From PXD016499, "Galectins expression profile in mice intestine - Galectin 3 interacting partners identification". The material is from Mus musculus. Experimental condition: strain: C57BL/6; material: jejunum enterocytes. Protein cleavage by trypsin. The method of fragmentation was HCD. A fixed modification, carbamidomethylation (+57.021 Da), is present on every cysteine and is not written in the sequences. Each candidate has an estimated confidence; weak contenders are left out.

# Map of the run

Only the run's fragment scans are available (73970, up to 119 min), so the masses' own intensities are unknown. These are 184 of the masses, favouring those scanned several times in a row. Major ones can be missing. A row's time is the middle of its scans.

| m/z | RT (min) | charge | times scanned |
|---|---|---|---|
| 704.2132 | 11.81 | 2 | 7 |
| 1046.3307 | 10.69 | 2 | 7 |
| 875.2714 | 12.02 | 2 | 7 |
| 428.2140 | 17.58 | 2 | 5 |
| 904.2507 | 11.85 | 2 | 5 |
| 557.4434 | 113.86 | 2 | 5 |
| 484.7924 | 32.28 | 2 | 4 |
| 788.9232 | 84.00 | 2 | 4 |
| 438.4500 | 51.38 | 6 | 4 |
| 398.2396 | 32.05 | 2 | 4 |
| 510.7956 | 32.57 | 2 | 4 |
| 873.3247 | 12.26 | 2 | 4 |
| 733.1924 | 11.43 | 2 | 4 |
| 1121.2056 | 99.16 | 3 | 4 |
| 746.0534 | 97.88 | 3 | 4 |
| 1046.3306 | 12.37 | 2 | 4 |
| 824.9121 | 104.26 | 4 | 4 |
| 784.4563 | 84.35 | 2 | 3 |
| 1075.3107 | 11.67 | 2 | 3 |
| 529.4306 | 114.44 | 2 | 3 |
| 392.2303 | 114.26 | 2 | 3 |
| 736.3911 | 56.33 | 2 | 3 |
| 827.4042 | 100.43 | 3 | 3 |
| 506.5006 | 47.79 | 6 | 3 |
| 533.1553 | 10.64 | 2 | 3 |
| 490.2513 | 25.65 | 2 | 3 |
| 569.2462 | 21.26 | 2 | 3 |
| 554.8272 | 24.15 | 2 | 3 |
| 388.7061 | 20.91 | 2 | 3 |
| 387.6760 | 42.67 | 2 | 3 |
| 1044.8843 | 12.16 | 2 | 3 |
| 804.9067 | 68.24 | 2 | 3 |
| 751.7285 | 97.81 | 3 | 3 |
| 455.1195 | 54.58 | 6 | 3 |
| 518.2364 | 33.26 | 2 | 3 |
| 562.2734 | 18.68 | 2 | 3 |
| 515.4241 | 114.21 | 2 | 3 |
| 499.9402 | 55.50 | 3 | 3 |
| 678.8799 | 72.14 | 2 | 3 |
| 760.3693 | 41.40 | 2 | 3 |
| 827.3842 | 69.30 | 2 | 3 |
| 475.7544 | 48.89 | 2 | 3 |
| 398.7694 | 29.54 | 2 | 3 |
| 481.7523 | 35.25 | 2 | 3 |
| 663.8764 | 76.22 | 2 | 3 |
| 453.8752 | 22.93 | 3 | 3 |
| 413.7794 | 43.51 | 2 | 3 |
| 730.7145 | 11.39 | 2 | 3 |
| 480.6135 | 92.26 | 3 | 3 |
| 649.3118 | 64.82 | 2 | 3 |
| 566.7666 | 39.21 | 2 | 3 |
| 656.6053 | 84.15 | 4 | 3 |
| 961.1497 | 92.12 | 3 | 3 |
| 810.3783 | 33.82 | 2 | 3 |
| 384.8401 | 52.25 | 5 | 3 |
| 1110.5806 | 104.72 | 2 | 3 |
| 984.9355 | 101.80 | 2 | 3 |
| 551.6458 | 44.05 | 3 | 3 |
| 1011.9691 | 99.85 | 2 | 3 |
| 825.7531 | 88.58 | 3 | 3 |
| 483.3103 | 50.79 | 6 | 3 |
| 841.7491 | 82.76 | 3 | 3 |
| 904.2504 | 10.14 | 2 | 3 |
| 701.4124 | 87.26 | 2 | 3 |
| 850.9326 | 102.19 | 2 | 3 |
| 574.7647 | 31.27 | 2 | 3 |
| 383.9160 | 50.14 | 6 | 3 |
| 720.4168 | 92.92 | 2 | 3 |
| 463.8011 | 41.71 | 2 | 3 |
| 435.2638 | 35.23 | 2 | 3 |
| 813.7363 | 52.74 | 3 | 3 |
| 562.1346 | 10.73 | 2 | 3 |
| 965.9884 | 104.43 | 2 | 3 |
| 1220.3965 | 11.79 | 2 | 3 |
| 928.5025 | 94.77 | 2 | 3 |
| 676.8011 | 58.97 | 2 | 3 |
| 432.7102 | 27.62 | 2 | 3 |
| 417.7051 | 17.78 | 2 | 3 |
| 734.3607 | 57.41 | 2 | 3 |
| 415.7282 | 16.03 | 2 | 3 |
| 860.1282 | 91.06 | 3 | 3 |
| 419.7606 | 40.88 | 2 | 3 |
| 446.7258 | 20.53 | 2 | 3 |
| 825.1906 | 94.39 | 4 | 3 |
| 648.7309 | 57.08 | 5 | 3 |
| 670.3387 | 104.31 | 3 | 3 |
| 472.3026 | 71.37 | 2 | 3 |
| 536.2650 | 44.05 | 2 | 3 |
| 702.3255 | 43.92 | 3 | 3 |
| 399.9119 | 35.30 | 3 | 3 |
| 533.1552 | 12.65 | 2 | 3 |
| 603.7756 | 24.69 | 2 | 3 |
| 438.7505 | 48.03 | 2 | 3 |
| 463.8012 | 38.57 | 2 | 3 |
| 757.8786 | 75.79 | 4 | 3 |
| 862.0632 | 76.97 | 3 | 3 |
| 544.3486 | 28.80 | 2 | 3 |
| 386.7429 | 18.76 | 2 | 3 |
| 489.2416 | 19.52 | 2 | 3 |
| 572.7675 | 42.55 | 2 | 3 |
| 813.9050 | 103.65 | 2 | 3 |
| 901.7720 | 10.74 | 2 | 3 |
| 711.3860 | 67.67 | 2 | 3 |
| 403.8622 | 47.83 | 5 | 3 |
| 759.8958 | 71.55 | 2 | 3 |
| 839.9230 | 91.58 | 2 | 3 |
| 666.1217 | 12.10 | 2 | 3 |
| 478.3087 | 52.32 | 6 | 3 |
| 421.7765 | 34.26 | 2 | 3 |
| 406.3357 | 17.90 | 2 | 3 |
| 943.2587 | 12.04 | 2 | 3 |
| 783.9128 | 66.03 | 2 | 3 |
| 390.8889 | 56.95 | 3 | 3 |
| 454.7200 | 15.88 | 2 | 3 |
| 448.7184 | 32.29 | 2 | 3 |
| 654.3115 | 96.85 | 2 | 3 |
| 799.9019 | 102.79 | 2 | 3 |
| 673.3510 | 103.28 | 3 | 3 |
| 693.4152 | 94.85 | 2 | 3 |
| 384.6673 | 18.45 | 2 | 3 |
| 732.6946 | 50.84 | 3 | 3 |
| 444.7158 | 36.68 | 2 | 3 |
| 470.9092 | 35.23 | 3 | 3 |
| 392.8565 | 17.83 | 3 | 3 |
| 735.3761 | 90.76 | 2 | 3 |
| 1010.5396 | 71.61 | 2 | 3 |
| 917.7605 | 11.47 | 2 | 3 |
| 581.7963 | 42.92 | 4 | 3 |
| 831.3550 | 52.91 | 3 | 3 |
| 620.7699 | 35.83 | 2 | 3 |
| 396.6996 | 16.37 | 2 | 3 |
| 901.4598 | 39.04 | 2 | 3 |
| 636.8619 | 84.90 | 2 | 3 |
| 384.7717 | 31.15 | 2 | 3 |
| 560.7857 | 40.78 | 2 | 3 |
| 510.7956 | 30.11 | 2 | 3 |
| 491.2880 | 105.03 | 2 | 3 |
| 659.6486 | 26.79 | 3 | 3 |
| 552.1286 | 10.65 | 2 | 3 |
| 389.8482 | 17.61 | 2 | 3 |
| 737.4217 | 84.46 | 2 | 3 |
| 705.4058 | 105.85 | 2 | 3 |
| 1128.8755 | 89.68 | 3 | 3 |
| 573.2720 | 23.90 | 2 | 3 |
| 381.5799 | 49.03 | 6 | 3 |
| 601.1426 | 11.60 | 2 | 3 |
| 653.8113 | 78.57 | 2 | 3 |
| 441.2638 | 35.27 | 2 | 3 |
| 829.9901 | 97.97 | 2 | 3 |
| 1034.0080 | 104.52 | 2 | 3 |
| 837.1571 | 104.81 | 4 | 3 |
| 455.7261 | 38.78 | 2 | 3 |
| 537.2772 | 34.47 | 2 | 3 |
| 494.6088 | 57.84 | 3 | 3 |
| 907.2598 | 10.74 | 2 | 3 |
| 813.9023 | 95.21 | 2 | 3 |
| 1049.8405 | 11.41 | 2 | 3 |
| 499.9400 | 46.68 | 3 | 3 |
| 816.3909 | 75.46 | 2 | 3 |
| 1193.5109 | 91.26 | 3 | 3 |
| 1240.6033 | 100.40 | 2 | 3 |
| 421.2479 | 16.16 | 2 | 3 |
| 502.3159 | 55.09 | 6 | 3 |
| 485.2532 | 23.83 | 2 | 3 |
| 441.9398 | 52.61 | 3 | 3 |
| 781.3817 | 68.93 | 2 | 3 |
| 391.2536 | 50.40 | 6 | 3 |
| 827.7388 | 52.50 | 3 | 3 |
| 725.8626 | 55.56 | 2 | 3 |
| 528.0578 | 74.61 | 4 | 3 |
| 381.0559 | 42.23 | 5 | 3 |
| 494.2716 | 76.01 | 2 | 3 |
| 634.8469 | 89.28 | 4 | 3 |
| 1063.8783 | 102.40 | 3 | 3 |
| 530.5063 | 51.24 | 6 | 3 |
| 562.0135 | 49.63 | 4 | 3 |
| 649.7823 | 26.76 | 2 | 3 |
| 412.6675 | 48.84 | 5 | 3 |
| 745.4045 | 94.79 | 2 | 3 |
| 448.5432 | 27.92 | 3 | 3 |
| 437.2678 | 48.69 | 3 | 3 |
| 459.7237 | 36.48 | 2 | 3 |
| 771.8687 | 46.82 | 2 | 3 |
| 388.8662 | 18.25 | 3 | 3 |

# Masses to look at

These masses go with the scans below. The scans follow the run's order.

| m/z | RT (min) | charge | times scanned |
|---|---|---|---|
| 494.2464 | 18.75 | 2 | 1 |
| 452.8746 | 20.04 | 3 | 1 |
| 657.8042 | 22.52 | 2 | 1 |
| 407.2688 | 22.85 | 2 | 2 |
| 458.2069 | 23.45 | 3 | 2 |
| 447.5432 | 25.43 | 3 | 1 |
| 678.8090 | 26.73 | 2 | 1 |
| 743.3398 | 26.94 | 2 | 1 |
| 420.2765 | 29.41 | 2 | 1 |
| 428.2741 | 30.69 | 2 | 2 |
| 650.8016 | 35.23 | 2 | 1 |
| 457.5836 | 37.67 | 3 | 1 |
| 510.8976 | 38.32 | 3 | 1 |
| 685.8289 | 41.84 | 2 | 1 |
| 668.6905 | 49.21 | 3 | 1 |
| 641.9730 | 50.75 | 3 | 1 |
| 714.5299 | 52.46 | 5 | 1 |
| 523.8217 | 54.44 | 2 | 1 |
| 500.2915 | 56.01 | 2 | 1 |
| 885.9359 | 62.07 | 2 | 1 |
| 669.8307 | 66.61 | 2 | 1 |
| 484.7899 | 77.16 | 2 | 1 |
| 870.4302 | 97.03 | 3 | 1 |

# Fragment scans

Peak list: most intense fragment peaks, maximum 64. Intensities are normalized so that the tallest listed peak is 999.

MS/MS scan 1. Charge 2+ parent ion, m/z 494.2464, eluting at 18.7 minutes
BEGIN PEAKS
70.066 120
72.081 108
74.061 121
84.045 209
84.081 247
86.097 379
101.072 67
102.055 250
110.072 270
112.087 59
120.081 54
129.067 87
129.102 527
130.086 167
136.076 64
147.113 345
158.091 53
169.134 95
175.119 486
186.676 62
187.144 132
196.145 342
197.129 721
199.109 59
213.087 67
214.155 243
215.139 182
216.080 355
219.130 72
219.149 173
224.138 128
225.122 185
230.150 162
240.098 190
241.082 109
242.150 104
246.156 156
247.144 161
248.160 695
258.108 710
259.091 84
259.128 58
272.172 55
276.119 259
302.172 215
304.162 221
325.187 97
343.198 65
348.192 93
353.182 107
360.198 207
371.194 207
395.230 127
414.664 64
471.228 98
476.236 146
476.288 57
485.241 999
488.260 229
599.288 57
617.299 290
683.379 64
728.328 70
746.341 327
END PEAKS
Best candidate: QLEEQNAR, near certain, 99%
Peak labels:
84.045 → imm(E-H2O)
86.097 → imm(L/I)
101.072 → a1
102.055 → imm(E)
112.087 → imm(R-NH3)
158.091 → y1-NH3
175.119 → y1
214.155 → a2
224.138 → b2-H2O
225.122 → b2-NH3
242.150 → b2
246.156 → y2
343.198 → a3
353.182 → b3-H2O
360.198 → y3
371.194 → b3
471.228 → y4-NH3
485.241 → prec-H2O++
488.260 → y4
599.288 → y5-H2O
617.299 → y5
728.328 → y6-H2O
746.341 → y6

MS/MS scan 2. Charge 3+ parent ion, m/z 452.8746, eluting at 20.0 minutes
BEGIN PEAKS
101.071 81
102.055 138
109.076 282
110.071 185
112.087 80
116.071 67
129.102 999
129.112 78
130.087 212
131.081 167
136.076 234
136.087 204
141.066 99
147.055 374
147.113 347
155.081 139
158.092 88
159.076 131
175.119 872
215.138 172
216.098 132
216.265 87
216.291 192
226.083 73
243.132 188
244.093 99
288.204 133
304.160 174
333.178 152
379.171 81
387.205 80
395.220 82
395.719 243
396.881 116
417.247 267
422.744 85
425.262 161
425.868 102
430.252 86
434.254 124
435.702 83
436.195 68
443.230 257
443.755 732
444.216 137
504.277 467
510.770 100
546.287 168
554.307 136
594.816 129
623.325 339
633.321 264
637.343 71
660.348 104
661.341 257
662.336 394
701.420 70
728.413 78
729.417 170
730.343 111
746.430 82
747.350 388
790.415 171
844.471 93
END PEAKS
Best candidate: [Delta:H(2)C(2)]-HTNYNM[Oxidation]EHIR, toss-up, 40%
Peak labels:
102.055 → imm(E)
110.071 → imm(H)
112.087 → imm(R-NH3)
129.112 → imm(R)
136.076 → imm(Y)
136.087 → a1
158.092 → y1-NH3
175.119 → y1
288.204 → y2
379.171 → b3
425.262 → y3
554.307 → y4
637.343 → y5-CH4SO

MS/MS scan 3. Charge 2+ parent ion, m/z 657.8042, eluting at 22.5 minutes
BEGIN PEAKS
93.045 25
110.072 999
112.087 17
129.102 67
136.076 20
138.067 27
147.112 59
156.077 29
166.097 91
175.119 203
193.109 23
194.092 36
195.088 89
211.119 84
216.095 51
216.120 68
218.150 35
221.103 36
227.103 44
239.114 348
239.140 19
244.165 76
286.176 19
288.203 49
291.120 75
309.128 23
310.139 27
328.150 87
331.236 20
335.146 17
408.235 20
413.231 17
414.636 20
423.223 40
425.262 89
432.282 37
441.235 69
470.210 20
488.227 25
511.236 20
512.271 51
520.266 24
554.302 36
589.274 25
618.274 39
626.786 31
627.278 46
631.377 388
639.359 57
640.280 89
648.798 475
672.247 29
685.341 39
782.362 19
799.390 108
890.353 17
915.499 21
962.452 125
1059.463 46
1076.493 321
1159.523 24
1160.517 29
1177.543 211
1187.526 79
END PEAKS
Best candidate: HTNYNMEHIR, near certain, 99%
Peak labels:
110.072 → imm(H)
112.087 → imm(R-NH3)
136.076 → imm(Y)
175.119 → y1
211.119 → a2
216.095 → TN internal
221.103 → b2-H2O
239.114 → b2
288.203 → y2
335.146 → b3-H2O
408.235 → y3-NH3
425.262 → y3
511.236 → MEHI internal
554.302 → y4
589.274 → y9++
648.798 → prec-H2O++
685.341 → y5
782.362 → y6-NH3
799.390 → y6
890.353 → b7
962.452 → y7
1059.463 → y8-NH3
1076.493 → y8
1159.523 → y9-H2O
1160.517 → y9-NH3
1177.543 → y9

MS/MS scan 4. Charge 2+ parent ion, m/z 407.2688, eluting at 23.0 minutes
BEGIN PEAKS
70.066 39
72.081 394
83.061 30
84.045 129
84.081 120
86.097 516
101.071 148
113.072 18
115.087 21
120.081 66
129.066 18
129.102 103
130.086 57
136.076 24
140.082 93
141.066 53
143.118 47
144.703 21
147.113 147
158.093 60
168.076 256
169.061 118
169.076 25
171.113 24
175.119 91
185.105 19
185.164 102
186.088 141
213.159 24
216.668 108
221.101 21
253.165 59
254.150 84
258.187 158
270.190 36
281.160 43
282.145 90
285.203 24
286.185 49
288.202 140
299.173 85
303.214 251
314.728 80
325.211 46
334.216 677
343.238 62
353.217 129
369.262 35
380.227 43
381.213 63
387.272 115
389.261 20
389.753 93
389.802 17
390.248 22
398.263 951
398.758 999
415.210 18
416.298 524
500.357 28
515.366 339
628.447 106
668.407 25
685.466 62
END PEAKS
Best candidate: QGLVIRK, near certain, 99%
Peak labels:
72.081 → imm(V)
84.045 → imm(Q-NH3)
84.081 → imm(K-NH3)
86.097 → imm(L/I)
101.071 → a1
129.102 → y1-H2O
130.086 → y1-NH3
143.118 → GL-CO internal
147.113 → y1
158.093 → a2
168.076 → b2-H2O
169.061 → b2-NH3
171.113 → GL internal
185.164 → LV-CO internal
186.088 → b2
213.159 → LV internal
258.187 → y4++
270.190 → IR internal
281.160 → b3-H2O
282.145 → b3-NH3
285.203 → y2-H2O
286.185 → y2-NH3
299.173 → b3
303.214 → y2
314.728 → y5++
325.211 → b6-H2O++
334.216 → b6++
343.238 → y6++
369.262 → VIR internal
380.227 → b4-H2O
381.213 → b4-NH3
398.263 → prec-H2O++
398.758 → prec-NH3++
416.298 → y3
515.366 → y4
628.447 → y5
685.466 → y6

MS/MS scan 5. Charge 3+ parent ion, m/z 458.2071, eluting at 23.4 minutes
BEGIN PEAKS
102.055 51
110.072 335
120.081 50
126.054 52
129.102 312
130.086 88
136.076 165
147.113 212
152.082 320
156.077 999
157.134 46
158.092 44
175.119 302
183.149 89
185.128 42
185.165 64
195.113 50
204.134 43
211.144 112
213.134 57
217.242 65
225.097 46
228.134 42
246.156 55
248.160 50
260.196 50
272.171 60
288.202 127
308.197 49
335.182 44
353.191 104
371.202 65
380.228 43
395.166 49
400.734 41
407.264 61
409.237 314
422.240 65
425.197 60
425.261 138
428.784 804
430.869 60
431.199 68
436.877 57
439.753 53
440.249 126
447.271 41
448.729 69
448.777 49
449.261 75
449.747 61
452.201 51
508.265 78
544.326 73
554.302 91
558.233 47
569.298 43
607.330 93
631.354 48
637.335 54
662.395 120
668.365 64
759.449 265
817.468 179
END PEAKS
Against scan 3, the neutral mass is about 58.01 Da heavier. The peaks in common include that scan's y1, y2, y3 and y4.
Best candidate: [Acetyl]-HTNYNM[Oxidation]EHIR, likely, 70%
Peak labels:
102.055 → imm(E)
110.072 → imm(H)
136.076 → imm(Y)
152.082 → a1
158.092 → y1-NH3
175.119 → y1
213.134 → y3++
288.202 → y2
395.166 → b3
425.261 → y3
436.877 → prec-CH4SO+++
452.201 → prec-H2O+++
554.302 → y4
558.233 → b4

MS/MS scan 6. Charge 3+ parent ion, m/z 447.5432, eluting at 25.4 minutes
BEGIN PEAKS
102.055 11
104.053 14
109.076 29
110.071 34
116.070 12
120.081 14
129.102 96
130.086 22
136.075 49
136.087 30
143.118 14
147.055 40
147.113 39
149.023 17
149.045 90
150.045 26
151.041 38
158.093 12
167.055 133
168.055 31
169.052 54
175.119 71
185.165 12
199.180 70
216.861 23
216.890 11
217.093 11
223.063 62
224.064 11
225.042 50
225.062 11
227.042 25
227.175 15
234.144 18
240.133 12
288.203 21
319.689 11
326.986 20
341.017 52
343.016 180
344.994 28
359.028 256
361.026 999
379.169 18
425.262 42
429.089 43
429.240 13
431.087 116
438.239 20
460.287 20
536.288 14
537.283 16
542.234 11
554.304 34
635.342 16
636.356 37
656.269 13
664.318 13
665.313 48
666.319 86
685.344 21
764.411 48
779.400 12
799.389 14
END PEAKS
Best candidate: [Delta:H(2)C(2)]-HTNYNMEHIR, long shot, 35%
Peak labels:
102.055 → imm(E)
104.053 → imm(M)
110.071 → imm(H)
136.075 → imm(Y)
136.087 → a1
158.093 → y1-NH3
175.119 → y1
288.203 → y2
379.169 → b3
425.262 → y3
536.288 → y4-H2O
537.283 → y4-NH3
542.234 → b4
554.304 → y4
685.344 → y5
799.389 → y6

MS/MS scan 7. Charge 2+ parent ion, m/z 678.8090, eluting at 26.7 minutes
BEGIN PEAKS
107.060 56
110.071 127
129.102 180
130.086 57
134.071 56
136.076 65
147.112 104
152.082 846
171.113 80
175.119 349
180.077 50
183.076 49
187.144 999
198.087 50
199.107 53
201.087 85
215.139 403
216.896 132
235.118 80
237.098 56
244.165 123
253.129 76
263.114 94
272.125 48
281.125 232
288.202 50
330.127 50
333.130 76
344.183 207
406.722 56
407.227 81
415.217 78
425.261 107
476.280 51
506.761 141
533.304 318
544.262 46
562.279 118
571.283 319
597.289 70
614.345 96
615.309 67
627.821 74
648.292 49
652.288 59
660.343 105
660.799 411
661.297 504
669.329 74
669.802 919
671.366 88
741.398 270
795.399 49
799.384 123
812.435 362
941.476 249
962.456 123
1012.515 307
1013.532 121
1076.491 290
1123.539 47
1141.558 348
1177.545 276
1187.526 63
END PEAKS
Relative to scan 3, the neutral mass is about 42.01 Da heavier. Shared peaks include scan 3's y1, y2, y3, y6, y7, y8 and y9. Shifted by that mass: that scan's b2 to 281.125.
Best candidate: [Acetyl]-HTNYNMEHIR, likely, 80%
Peak labels:
110.071 → imm(H)
136.076 → imm(Y)
152.082 → a1
175.119 → y1
180.077 → b1
253.129 → a2
263.114 → b2-H2O
281.125 → b2
288.202 → y2
425.261 → y3
669.802 → prec-H2O++
799.384 → y6
962.456 → y7
1076.491 → y8
1177.545 → y9

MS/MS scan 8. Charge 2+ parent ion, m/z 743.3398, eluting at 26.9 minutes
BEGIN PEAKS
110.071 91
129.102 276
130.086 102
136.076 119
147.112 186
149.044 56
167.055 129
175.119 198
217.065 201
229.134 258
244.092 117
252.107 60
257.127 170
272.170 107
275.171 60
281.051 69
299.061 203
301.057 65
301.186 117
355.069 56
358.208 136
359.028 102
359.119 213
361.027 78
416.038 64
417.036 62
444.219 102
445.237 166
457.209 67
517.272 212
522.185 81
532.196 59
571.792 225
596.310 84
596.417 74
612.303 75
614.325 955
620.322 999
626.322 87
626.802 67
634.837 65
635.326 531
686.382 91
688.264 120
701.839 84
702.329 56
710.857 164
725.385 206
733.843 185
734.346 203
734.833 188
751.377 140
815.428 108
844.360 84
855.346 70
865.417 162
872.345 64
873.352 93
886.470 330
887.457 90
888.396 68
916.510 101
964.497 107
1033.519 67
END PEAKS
Best candidate: NEDYVNHPPGTSR, near certain, 99%
Peak labels:
110.071 → imm(H)
136.076 → imm(Y)
175.119 → y1
244.092 → b2
359.119 → b3
517.272 → y5
522.185 → b4
596.310 → y6-H2O
614.325 → y6
734.346 → prec-H2O++
734.833 → prec-NH3++
751.377 → y7
844.360 → a7
865.417 → y8
872.345 → b7
964.497 → y9

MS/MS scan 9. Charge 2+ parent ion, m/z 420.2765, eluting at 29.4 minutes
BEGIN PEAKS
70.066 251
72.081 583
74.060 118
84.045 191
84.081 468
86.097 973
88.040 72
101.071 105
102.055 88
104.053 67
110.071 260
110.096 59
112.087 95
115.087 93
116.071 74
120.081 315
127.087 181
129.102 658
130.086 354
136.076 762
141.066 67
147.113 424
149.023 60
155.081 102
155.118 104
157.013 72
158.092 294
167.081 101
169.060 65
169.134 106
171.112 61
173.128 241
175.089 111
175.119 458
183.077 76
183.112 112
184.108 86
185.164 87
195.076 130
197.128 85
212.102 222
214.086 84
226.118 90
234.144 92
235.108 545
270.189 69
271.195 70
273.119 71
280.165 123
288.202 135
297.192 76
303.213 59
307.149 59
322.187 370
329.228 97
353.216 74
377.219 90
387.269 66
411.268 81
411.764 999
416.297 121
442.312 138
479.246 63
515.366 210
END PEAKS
Compared with scan 4, this peptide measures about 26.02 Da heavier. The peaks in common include scan 4's y1, y2, y3 and y4. Moved by the same mass: scan 4's b2 to 212.102.
Best candidate: [Delta:H(2)C(2)]-QGLVIRK, very likely, 90%
Peak labels:
72.081 → imm(V)
84.045 → imm(Q-NH3)
84.081 → imm(K-NH3)
86.097 → imm(L/I)
101.071 → imm(Q)
112.087 → imm(R-NH3)
127.087 → a1
129.102 → y1-H2O
130.086 → y1-NH3
147.113 → y1
155.081 → b1
184.108 → a2
195.076 → b2-NH3
212.102 → b2
297.192 → a3
303.213 → y2
411.268 → prec-H2O++
411.764 → prec-NH3++
416.297 → y3
515.366 → y4

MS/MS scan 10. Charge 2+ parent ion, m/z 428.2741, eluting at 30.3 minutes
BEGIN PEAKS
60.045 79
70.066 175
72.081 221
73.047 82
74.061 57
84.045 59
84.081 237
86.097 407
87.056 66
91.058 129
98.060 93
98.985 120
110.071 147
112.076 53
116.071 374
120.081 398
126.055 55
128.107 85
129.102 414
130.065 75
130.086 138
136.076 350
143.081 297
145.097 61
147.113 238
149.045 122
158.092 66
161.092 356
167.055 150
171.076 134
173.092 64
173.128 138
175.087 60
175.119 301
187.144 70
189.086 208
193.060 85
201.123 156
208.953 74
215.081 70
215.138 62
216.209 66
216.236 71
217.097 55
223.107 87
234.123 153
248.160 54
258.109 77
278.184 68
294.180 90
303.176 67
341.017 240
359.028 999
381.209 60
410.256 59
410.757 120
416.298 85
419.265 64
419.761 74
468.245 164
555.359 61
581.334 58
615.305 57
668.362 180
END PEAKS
Best candidate: unassigned

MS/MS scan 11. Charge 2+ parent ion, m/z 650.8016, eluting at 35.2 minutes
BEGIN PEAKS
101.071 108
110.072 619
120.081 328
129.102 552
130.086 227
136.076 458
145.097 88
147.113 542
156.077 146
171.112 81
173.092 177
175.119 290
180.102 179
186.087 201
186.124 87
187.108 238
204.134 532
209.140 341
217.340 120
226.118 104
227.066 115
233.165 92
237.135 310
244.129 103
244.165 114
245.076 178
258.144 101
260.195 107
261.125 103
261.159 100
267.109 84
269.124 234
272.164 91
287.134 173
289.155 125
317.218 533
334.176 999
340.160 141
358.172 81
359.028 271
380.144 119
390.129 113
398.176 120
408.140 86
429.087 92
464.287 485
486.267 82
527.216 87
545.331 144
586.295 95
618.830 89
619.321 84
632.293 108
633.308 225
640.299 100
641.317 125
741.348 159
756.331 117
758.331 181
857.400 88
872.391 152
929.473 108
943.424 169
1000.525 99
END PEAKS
Best candidate: ANTAAMTLENQH, near certain, 99%
Peak labels:
101.071 → imm(Q)
110.072 → imm(H)
156.077 → y1
186.087 → b2
267.109 → y2-NH3
269.124 → b3-H2O
287.134 → b3
340.160 → b4-H2O
358.172 → b4
398.176 → y3
527.216 → y4
640.299 → y5
741.348 → y6
872.391 → y7
943.424 → y8

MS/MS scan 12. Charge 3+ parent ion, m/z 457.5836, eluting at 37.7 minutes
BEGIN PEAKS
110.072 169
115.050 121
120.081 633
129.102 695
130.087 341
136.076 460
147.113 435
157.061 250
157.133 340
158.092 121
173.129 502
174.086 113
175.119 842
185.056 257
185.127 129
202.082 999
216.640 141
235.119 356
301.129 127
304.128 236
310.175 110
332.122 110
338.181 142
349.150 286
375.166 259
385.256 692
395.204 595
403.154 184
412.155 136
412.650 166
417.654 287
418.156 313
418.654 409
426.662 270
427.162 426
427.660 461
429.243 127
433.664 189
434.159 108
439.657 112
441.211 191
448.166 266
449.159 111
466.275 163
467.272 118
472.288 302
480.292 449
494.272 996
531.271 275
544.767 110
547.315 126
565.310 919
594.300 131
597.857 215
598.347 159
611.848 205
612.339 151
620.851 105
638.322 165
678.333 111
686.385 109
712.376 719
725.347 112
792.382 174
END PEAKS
Best candidate: RM[Oxidation]LNFNVPHVK, very likely, 90%
Peak labels:
110.072 → imm(H)
120.081 → imm(F)
129.102 → y1-H2O
130.087 → y1-NH3
147.113 → y1
467.272 → b4-CH4SO
480.292 → y4
531.271 → b4
678.333 → b5
792.382 → b6

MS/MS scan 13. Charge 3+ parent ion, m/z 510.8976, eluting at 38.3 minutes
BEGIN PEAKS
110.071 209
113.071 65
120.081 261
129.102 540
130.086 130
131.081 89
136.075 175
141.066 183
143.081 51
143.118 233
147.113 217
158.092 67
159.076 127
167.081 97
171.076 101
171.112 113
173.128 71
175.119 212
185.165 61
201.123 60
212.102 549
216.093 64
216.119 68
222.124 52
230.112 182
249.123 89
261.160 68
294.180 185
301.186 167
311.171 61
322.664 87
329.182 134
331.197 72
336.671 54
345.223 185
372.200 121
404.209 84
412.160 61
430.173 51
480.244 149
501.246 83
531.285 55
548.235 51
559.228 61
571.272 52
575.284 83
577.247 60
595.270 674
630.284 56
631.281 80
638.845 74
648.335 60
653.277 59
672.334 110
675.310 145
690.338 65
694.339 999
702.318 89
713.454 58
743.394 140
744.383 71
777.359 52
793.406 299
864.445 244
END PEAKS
Best candidate: EYHFISTEEM[Oxidation]TK, near certain, 99%
Peak labels:
110.071 → imm(H)
120.081 → imm(F)
129.102 → y1-H2O
130.086 → y1-NH3
136.075 → imm(Y)
147.113 → y1
331.197 → y3-CH4SO
412.160 → b3-H2O
430.173 → b3
559.228 → b4-H2O
577.247 → b4
653.277 → y5
690.338 → b5
777.359 → b6

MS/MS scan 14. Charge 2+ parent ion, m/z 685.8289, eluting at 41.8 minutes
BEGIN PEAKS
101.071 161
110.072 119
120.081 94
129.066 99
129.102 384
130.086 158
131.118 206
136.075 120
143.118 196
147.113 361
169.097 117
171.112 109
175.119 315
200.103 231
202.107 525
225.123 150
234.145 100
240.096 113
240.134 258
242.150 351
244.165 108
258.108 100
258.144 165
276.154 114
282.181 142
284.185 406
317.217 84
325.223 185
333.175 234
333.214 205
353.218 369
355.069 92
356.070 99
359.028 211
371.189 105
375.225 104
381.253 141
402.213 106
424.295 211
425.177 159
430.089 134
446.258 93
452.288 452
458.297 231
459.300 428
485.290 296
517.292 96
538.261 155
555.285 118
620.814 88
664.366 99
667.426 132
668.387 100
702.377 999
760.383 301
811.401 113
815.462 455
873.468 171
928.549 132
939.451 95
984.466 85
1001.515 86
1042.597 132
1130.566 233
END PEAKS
Best candidate: VGM[Oxidation]QQM[Oxidation]FALGEK, near certain, 99%
Peak labels:
101.071 → imm(Q)
120.081 → imm(F)
129.102 → a2
130.086 → y1-NH3
147.113 → y1
240.134 → b3-CH4SO
258.144 → y2-H2O
276.154 → y2
333.175 → y3
446.258 → y4
517.292 → y5
664.366 → y6
811.401 → y7
939.451 → y8
Looks chimeric with: LQEQLGNDVVEK/2 at m/z 686.36, with b2 242.150, b3 371.189, y3 375.225, y7 760.383, y8 873.468, y9 1001.515, y10 1130.566

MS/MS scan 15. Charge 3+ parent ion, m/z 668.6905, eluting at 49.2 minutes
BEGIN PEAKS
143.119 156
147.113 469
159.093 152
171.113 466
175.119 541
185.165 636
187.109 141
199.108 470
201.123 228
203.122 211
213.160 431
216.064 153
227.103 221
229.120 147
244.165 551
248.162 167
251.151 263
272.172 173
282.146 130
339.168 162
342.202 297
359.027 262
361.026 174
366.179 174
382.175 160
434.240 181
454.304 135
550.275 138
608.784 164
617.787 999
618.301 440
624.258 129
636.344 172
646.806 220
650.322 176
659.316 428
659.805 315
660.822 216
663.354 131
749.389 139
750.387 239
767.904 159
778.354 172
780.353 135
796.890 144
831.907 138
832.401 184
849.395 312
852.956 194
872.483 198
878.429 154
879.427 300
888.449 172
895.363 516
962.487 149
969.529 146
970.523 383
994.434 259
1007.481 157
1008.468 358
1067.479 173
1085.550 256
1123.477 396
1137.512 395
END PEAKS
Best candidate: SVVKGVTGGSVAIACPYNPK, very likely, 90%
Peak labels:
147.113 → y1
187.109 → b2
244.165 → y2
778.354 → y6
849.395 → y7
872.483 → b10

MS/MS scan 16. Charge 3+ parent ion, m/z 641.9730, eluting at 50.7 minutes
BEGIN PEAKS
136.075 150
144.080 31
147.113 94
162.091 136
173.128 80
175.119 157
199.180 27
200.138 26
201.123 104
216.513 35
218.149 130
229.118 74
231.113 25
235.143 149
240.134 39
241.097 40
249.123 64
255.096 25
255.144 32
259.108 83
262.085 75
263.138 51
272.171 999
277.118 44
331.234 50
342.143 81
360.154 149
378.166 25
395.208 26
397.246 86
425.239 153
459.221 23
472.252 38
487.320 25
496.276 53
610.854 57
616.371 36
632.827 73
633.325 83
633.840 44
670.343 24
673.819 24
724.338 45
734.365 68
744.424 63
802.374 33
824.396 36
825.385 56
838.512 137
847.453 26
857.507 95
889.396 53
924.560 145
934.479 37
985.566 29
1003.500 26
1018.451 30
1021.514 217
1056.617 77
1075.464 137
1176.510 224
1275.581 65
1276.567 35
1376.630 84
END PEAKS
Best candidate: [Acetyl]-FSTVTGESGSADTVRDPR, toss-up, 40%
Peak labels:
162.091 → a1
175.119 → y1
249.123 → a2
255.144 → y2-NH3
259.108 → b2-H2O
272.171 → y2
277.118 → b2
360.154 → b3-H2O
378.166 → b3
459.221 → b4-H2O
472.252 → DTVR internal
673.819 → y13++
724.338 → y14++
824.396 → y16++

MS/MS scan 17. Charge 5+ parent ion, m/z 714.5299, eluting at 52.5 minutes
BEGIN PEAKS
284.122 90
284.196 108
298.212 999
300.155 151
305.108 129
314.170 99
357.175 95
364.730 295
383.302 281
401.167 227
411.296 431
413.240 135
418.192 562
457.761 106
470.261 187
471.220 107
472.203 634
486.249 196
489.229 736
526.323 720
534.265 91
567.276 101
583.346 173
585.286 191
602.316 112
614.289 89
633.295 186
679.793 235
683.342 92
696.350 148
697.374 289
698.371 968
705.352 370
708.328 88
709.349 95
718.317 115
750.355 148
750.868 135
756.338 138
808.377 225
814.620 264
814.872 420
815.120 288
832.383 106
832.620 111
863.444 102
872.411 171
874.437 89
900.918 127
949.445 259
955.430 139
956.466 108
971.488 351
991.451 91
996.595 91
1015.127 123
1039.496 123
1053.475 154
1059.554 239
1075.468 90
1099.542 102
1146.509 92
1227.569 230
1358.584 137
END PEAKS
Best candidate: LEAPDADELPRSDFDPGQDTYQHPPKDSSGQR, very likely, 90%
Peak labels:
314.170 → b3
486.249 → y9++
534.265 → y5
633.295 → y17+++
750.868 → y13++
808.377 → y14++
872.411 → y15++
874.437 → y8
900.918 → y16++
949.445 → y17++
971.488 → y9
991.451 → y26+++
1015.127 → y27+++
1053.475 → y28+++

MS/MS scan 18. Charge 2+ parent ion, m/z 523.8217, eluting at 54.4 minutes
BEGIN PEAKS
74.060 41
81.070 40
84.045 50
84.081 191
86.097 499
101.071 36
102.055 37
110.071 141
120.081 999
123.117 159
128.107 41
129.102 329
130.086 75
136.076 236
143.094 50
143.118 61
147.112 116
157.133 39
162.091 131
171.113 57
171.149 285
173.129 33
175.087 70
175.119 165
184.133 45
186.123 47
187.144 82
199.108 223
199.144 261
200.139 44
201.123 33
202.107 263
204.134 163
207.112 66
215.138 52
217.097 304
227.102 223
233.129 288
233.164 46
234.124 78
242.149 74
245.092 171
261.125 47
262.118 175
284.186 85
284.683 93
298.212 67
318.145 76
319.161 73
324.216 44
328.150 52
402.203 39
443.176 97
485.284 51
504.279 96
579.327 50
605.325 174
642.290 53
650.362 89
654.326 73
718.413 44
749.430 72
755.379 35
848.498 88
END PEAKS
Best candidate: VVVVAIQYR, likely, 80%
Peak labels:
84.045 → imm(Q-NH3)
86.097 → imm(L/I)
101.071 → imm(Q)
136.076 → imm(Y)
171.149 → a2
175.119 → y1
199.144 → b2
298.212 → b3
579.327 → y4
650.362 → y5
749.430 → y6
848.498 → y7

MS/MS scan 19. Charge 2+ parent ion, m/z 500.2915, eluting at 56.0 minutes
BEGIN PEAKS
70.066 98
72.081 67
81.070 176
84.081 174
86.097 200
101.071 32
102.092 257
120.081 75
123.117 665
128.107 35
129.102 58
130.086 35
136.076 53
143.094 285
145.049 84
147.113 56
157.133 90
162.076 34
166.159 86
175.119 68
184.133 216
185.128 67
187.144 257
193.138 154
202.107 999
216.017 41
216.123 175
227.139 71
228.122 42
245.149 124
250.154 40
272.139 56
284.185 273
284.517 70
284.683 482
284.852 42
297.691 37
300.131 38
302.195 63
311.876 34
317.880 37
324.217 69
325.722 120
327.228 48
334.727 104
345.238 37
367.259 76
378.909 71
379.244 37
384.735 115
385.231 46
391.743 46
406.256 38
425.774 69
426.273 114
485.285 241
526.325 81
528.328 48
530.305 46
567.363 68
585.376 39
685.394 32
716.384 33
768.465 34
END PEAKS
Best candidate: AIVWLQNR, very likely, 90%
Peak labels:
72.081 → imm(V)
86.097 → imm(L/I)
101.071 → imm(Q)
157.133 → a2
175.119 → y1
185.128 → b2
272.139 → y2-NH3
530.305 → y4
716.384 → y5

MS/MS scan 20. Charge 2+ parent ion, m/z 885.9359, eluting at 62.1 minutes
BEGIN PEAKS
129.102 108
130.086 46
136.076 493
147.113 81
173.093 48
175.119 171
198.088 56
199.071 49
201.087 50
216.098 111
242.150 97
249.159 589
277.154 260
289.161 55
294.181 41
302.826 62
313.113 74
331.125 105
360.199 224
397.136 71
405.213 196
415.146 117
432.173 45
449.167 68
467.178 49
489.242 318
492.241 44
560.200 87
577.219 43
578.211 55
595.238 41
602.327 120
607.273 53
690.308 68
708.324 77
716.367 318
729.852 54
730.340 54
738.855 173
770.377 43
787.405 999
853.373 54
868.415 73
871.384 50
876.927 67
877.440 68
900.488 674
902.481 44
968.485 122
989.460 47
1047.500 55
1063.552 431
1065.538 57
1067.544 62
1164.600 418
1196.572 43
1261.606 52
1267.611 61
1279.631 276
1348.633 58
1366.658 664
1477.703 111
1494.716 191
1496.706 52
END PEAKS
Best candidate: YLQSDTYIANIEANR, near certain, 99%
Peak labels:
136.076 → imm(Y)
173.093 → EA-CO internal
175.119 → y1
198.088 → QS-H2O internal
201.087 → EA internal
216.098 → QS internal
242.150 → LQ internal
249.159 → a2
277.154 → b2
289.161 → y2
313.113 → QSD-H2O internal
331.125 → QSD internal
360.199 → y3
405.213 → b3
432.173 → QSDT internal
467.178 → SDTY internal
489.242 → y4
492.241 → b4
602.327 → y5
607.273 → b5
690.308 → b6-H2O
708.324 → b6
716.367 → y6
738.855 → y13-H2O++
770.377 → y7-NH3
787.405 → y7
853.373 → b7-H2O
871.384 → b7
876.927 → prec-H2O++
900.488 → y8
1063.552 → y9
1164.600 → y10
1261.606 → y11-H2O
1279.631 → y11
1366.658 → y12
1477.703 → y13-NH3
1494.716 → y13

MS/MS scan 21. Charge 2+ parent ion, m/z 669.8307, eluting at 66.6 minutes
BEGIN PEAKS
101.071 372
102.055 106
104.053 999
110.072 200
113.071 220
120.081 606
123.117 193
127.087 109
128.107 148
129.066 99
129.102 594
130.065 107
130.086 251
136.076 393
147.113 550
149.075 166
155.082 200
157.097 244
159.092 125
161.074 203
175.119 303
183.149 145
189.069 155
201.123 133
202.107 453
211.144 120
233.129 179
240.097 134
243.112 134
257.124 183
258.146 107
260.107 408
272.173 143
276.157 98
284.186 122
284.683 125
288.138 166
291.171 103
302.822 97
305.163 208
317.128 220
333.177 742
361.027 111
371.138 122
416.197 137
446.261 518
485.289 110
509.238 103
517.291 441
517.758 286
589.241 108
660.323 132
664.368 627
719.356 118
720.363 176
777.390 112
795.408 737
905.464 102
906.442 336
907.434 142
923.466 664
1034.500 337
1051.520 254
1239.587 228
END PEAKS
Against scan 14, this peptide measures about 32.00 Da lighter. Shared peaks include that scan's y1, y2, y3, y4 and y6.
Best candidate: VGMQQMFALGEK, near certain, 99%
Peak labels:
101.071 → imm(Q)
102.055 → imm(E)
104.053 → imm(M)
120.081 → imm(F)
129.102 → a2
130.086 → y1-NH3
147.113 → y1
157.097 → b2
161.074 → GM-CO internal
189.069 → GM internal
257.124 → QQ internal
258.146 → y2-H2O
260.107 → MQ internal
276.157 → y2
288.138 → b3
317.128 → GMQ internal
333.177 → y3
416.197 → b4
446.261 → y4
517.758 → y9-NH3++
664.368 → y6
777.390 → y7-H2O
795.408 → y7
905.464 → y8-H2O
906.442 → y8-NH3
923.466 → y8
1034.500 → y9-NH3
1051.520 → y9
1239.587 → y11

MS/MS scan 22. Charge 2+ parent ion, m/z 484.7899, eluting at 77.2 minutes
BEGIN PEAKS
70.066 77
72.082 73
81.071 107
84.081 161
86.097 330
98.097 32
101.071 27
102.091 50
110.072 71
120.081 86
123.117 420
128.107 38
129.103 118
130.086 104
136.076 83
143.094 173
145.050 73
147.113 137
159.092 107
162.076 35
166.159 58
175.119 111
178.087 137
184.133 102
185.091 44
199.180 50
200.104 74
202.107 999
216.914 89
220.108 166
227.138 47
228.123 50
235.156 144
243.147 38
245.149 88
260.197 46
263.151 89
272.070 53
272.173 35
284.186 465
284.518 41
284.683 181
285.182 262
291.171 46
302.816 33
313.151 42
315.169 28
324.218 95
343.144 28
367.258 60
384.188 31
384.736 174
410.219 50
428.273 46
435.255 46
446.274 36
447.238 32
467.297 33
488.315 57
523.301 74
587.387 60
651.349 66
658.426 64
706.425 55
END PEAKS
Best candidate: [Delta:H(2)C(2)]-VHFLWIK, toss-up, 55%
Peak labels:
72.082 → imm(V)
84.081 → imm(K-NH3)
86.097 → imm(L/I)
98.097 → a1
110.072 → imm(H)
120.081 → imm(F)
129.103 → y1-H2O
130.086 → y1-NH3
147.113 → y1
159.092 → imm(W)
235.156 → a2
260.197 → y2
263.151 → b2
410.219 → b3
446.274 → y3
447.238 → FLW internal
523.301 → b4
706.425 → y5

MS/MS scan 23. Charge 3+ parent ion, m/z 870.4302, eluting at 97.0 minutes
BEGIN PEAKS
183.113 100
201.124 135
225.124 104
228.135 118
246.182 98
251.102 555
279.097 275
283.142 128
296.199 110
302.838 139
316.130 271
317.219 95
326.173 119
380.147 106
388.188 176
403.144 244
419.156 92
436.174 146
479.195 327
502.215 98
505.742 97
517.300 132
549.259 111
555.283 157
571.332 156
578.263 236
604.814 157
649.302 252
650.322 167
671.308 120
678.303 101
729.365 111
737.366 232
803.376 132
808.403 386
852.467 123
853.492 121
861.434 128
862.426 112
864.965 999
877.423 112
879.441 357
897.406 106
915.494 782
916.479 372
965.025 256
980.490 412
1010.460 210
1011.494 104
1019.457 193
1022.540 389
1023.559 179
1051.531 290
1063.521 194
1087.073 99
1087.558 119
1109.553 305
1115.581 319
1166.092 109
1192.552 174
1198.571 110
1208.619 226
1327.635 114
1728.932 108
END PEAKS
Best candidate: DYTGEDVTPENFLAVLRGDAEAVK, very likely, 90%
Peak labels:
246.182 → y2
251.102 → a2
279.097 → b2
317.219 → y3
380.147 → b3
403.144 → TGED internal
419.156 → b4-H2O
517.300 → y5
864.965 → y16++
915.494 → y17++
965.025 → y18++
980.490 → b18-H2O++
1022.540 → y19++
1087.073 → y20++
1115.581 → y21++
1166.092 → y22++
1728.932 → y16

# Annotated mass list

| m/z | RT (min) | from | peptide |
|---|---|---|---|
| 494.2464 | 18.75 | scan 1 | QLEEQNAR |
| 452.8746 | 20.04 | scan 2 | [Delta:H(2)C(2)]-HTNYNM[Oxidation]EHIR (only a guess) |
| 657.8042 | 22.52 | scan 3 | HTNYNMEHIR |
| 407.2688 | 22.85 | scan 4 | QGLVIRK |
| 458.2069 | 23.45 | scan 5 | [Acetyl]-HTNYNM[Oxidation]EHIR (uncertain) |
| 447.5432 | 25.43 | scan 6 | [Delta:H(2)C(2)]-HTNYNMEHIR (only a guess) |
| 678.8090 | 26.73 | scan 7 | [Acetyl]-HTNYNMEHIR (uncertain) |
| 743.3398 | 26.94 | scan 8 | NEDYVNHPPGTSR |
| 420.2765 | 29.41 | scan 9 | [Delta:H(2)C(2)]-QGLVIRK |
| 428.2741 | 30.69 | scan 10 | no label |
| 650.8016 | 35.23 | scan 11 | ANTAAMTLENQH |
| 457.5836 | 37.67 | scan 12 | RM[Oxidation]LNFNVPHVK |
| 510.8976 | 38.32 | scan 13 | EYHFISTEEM[Oxidation]TK |
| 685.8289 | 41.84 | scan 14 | VGM[Oxidation]QQM[Oxidation]FALGEK |
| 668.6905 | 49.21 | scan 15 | SVVKGVTGGSVAIACPYNPK |
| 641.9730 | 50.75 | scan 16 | [Acetyl]-FSTVTGESGSADTVRDPR (only a guess) |
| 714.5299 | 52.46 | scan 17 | LEAPDADELPRSDFDPGQDTYQHPPKDSSGQR |
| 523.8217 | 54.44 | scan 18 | VVVVAIQYR (uncertain) |
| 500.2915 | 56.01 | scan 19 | AIVWLQNR |
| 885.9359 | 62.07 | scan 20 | YLQSDTYIANIEANR |
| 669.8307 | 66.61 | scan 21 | VGMQQMFALGEK |
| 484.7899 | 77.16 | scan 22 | [Delta:H(2)C(2)]-VHFLWIK (uncertain) |
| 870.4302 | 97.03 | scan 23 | DYTGEDVTPENFLAVLRGDAEAVK |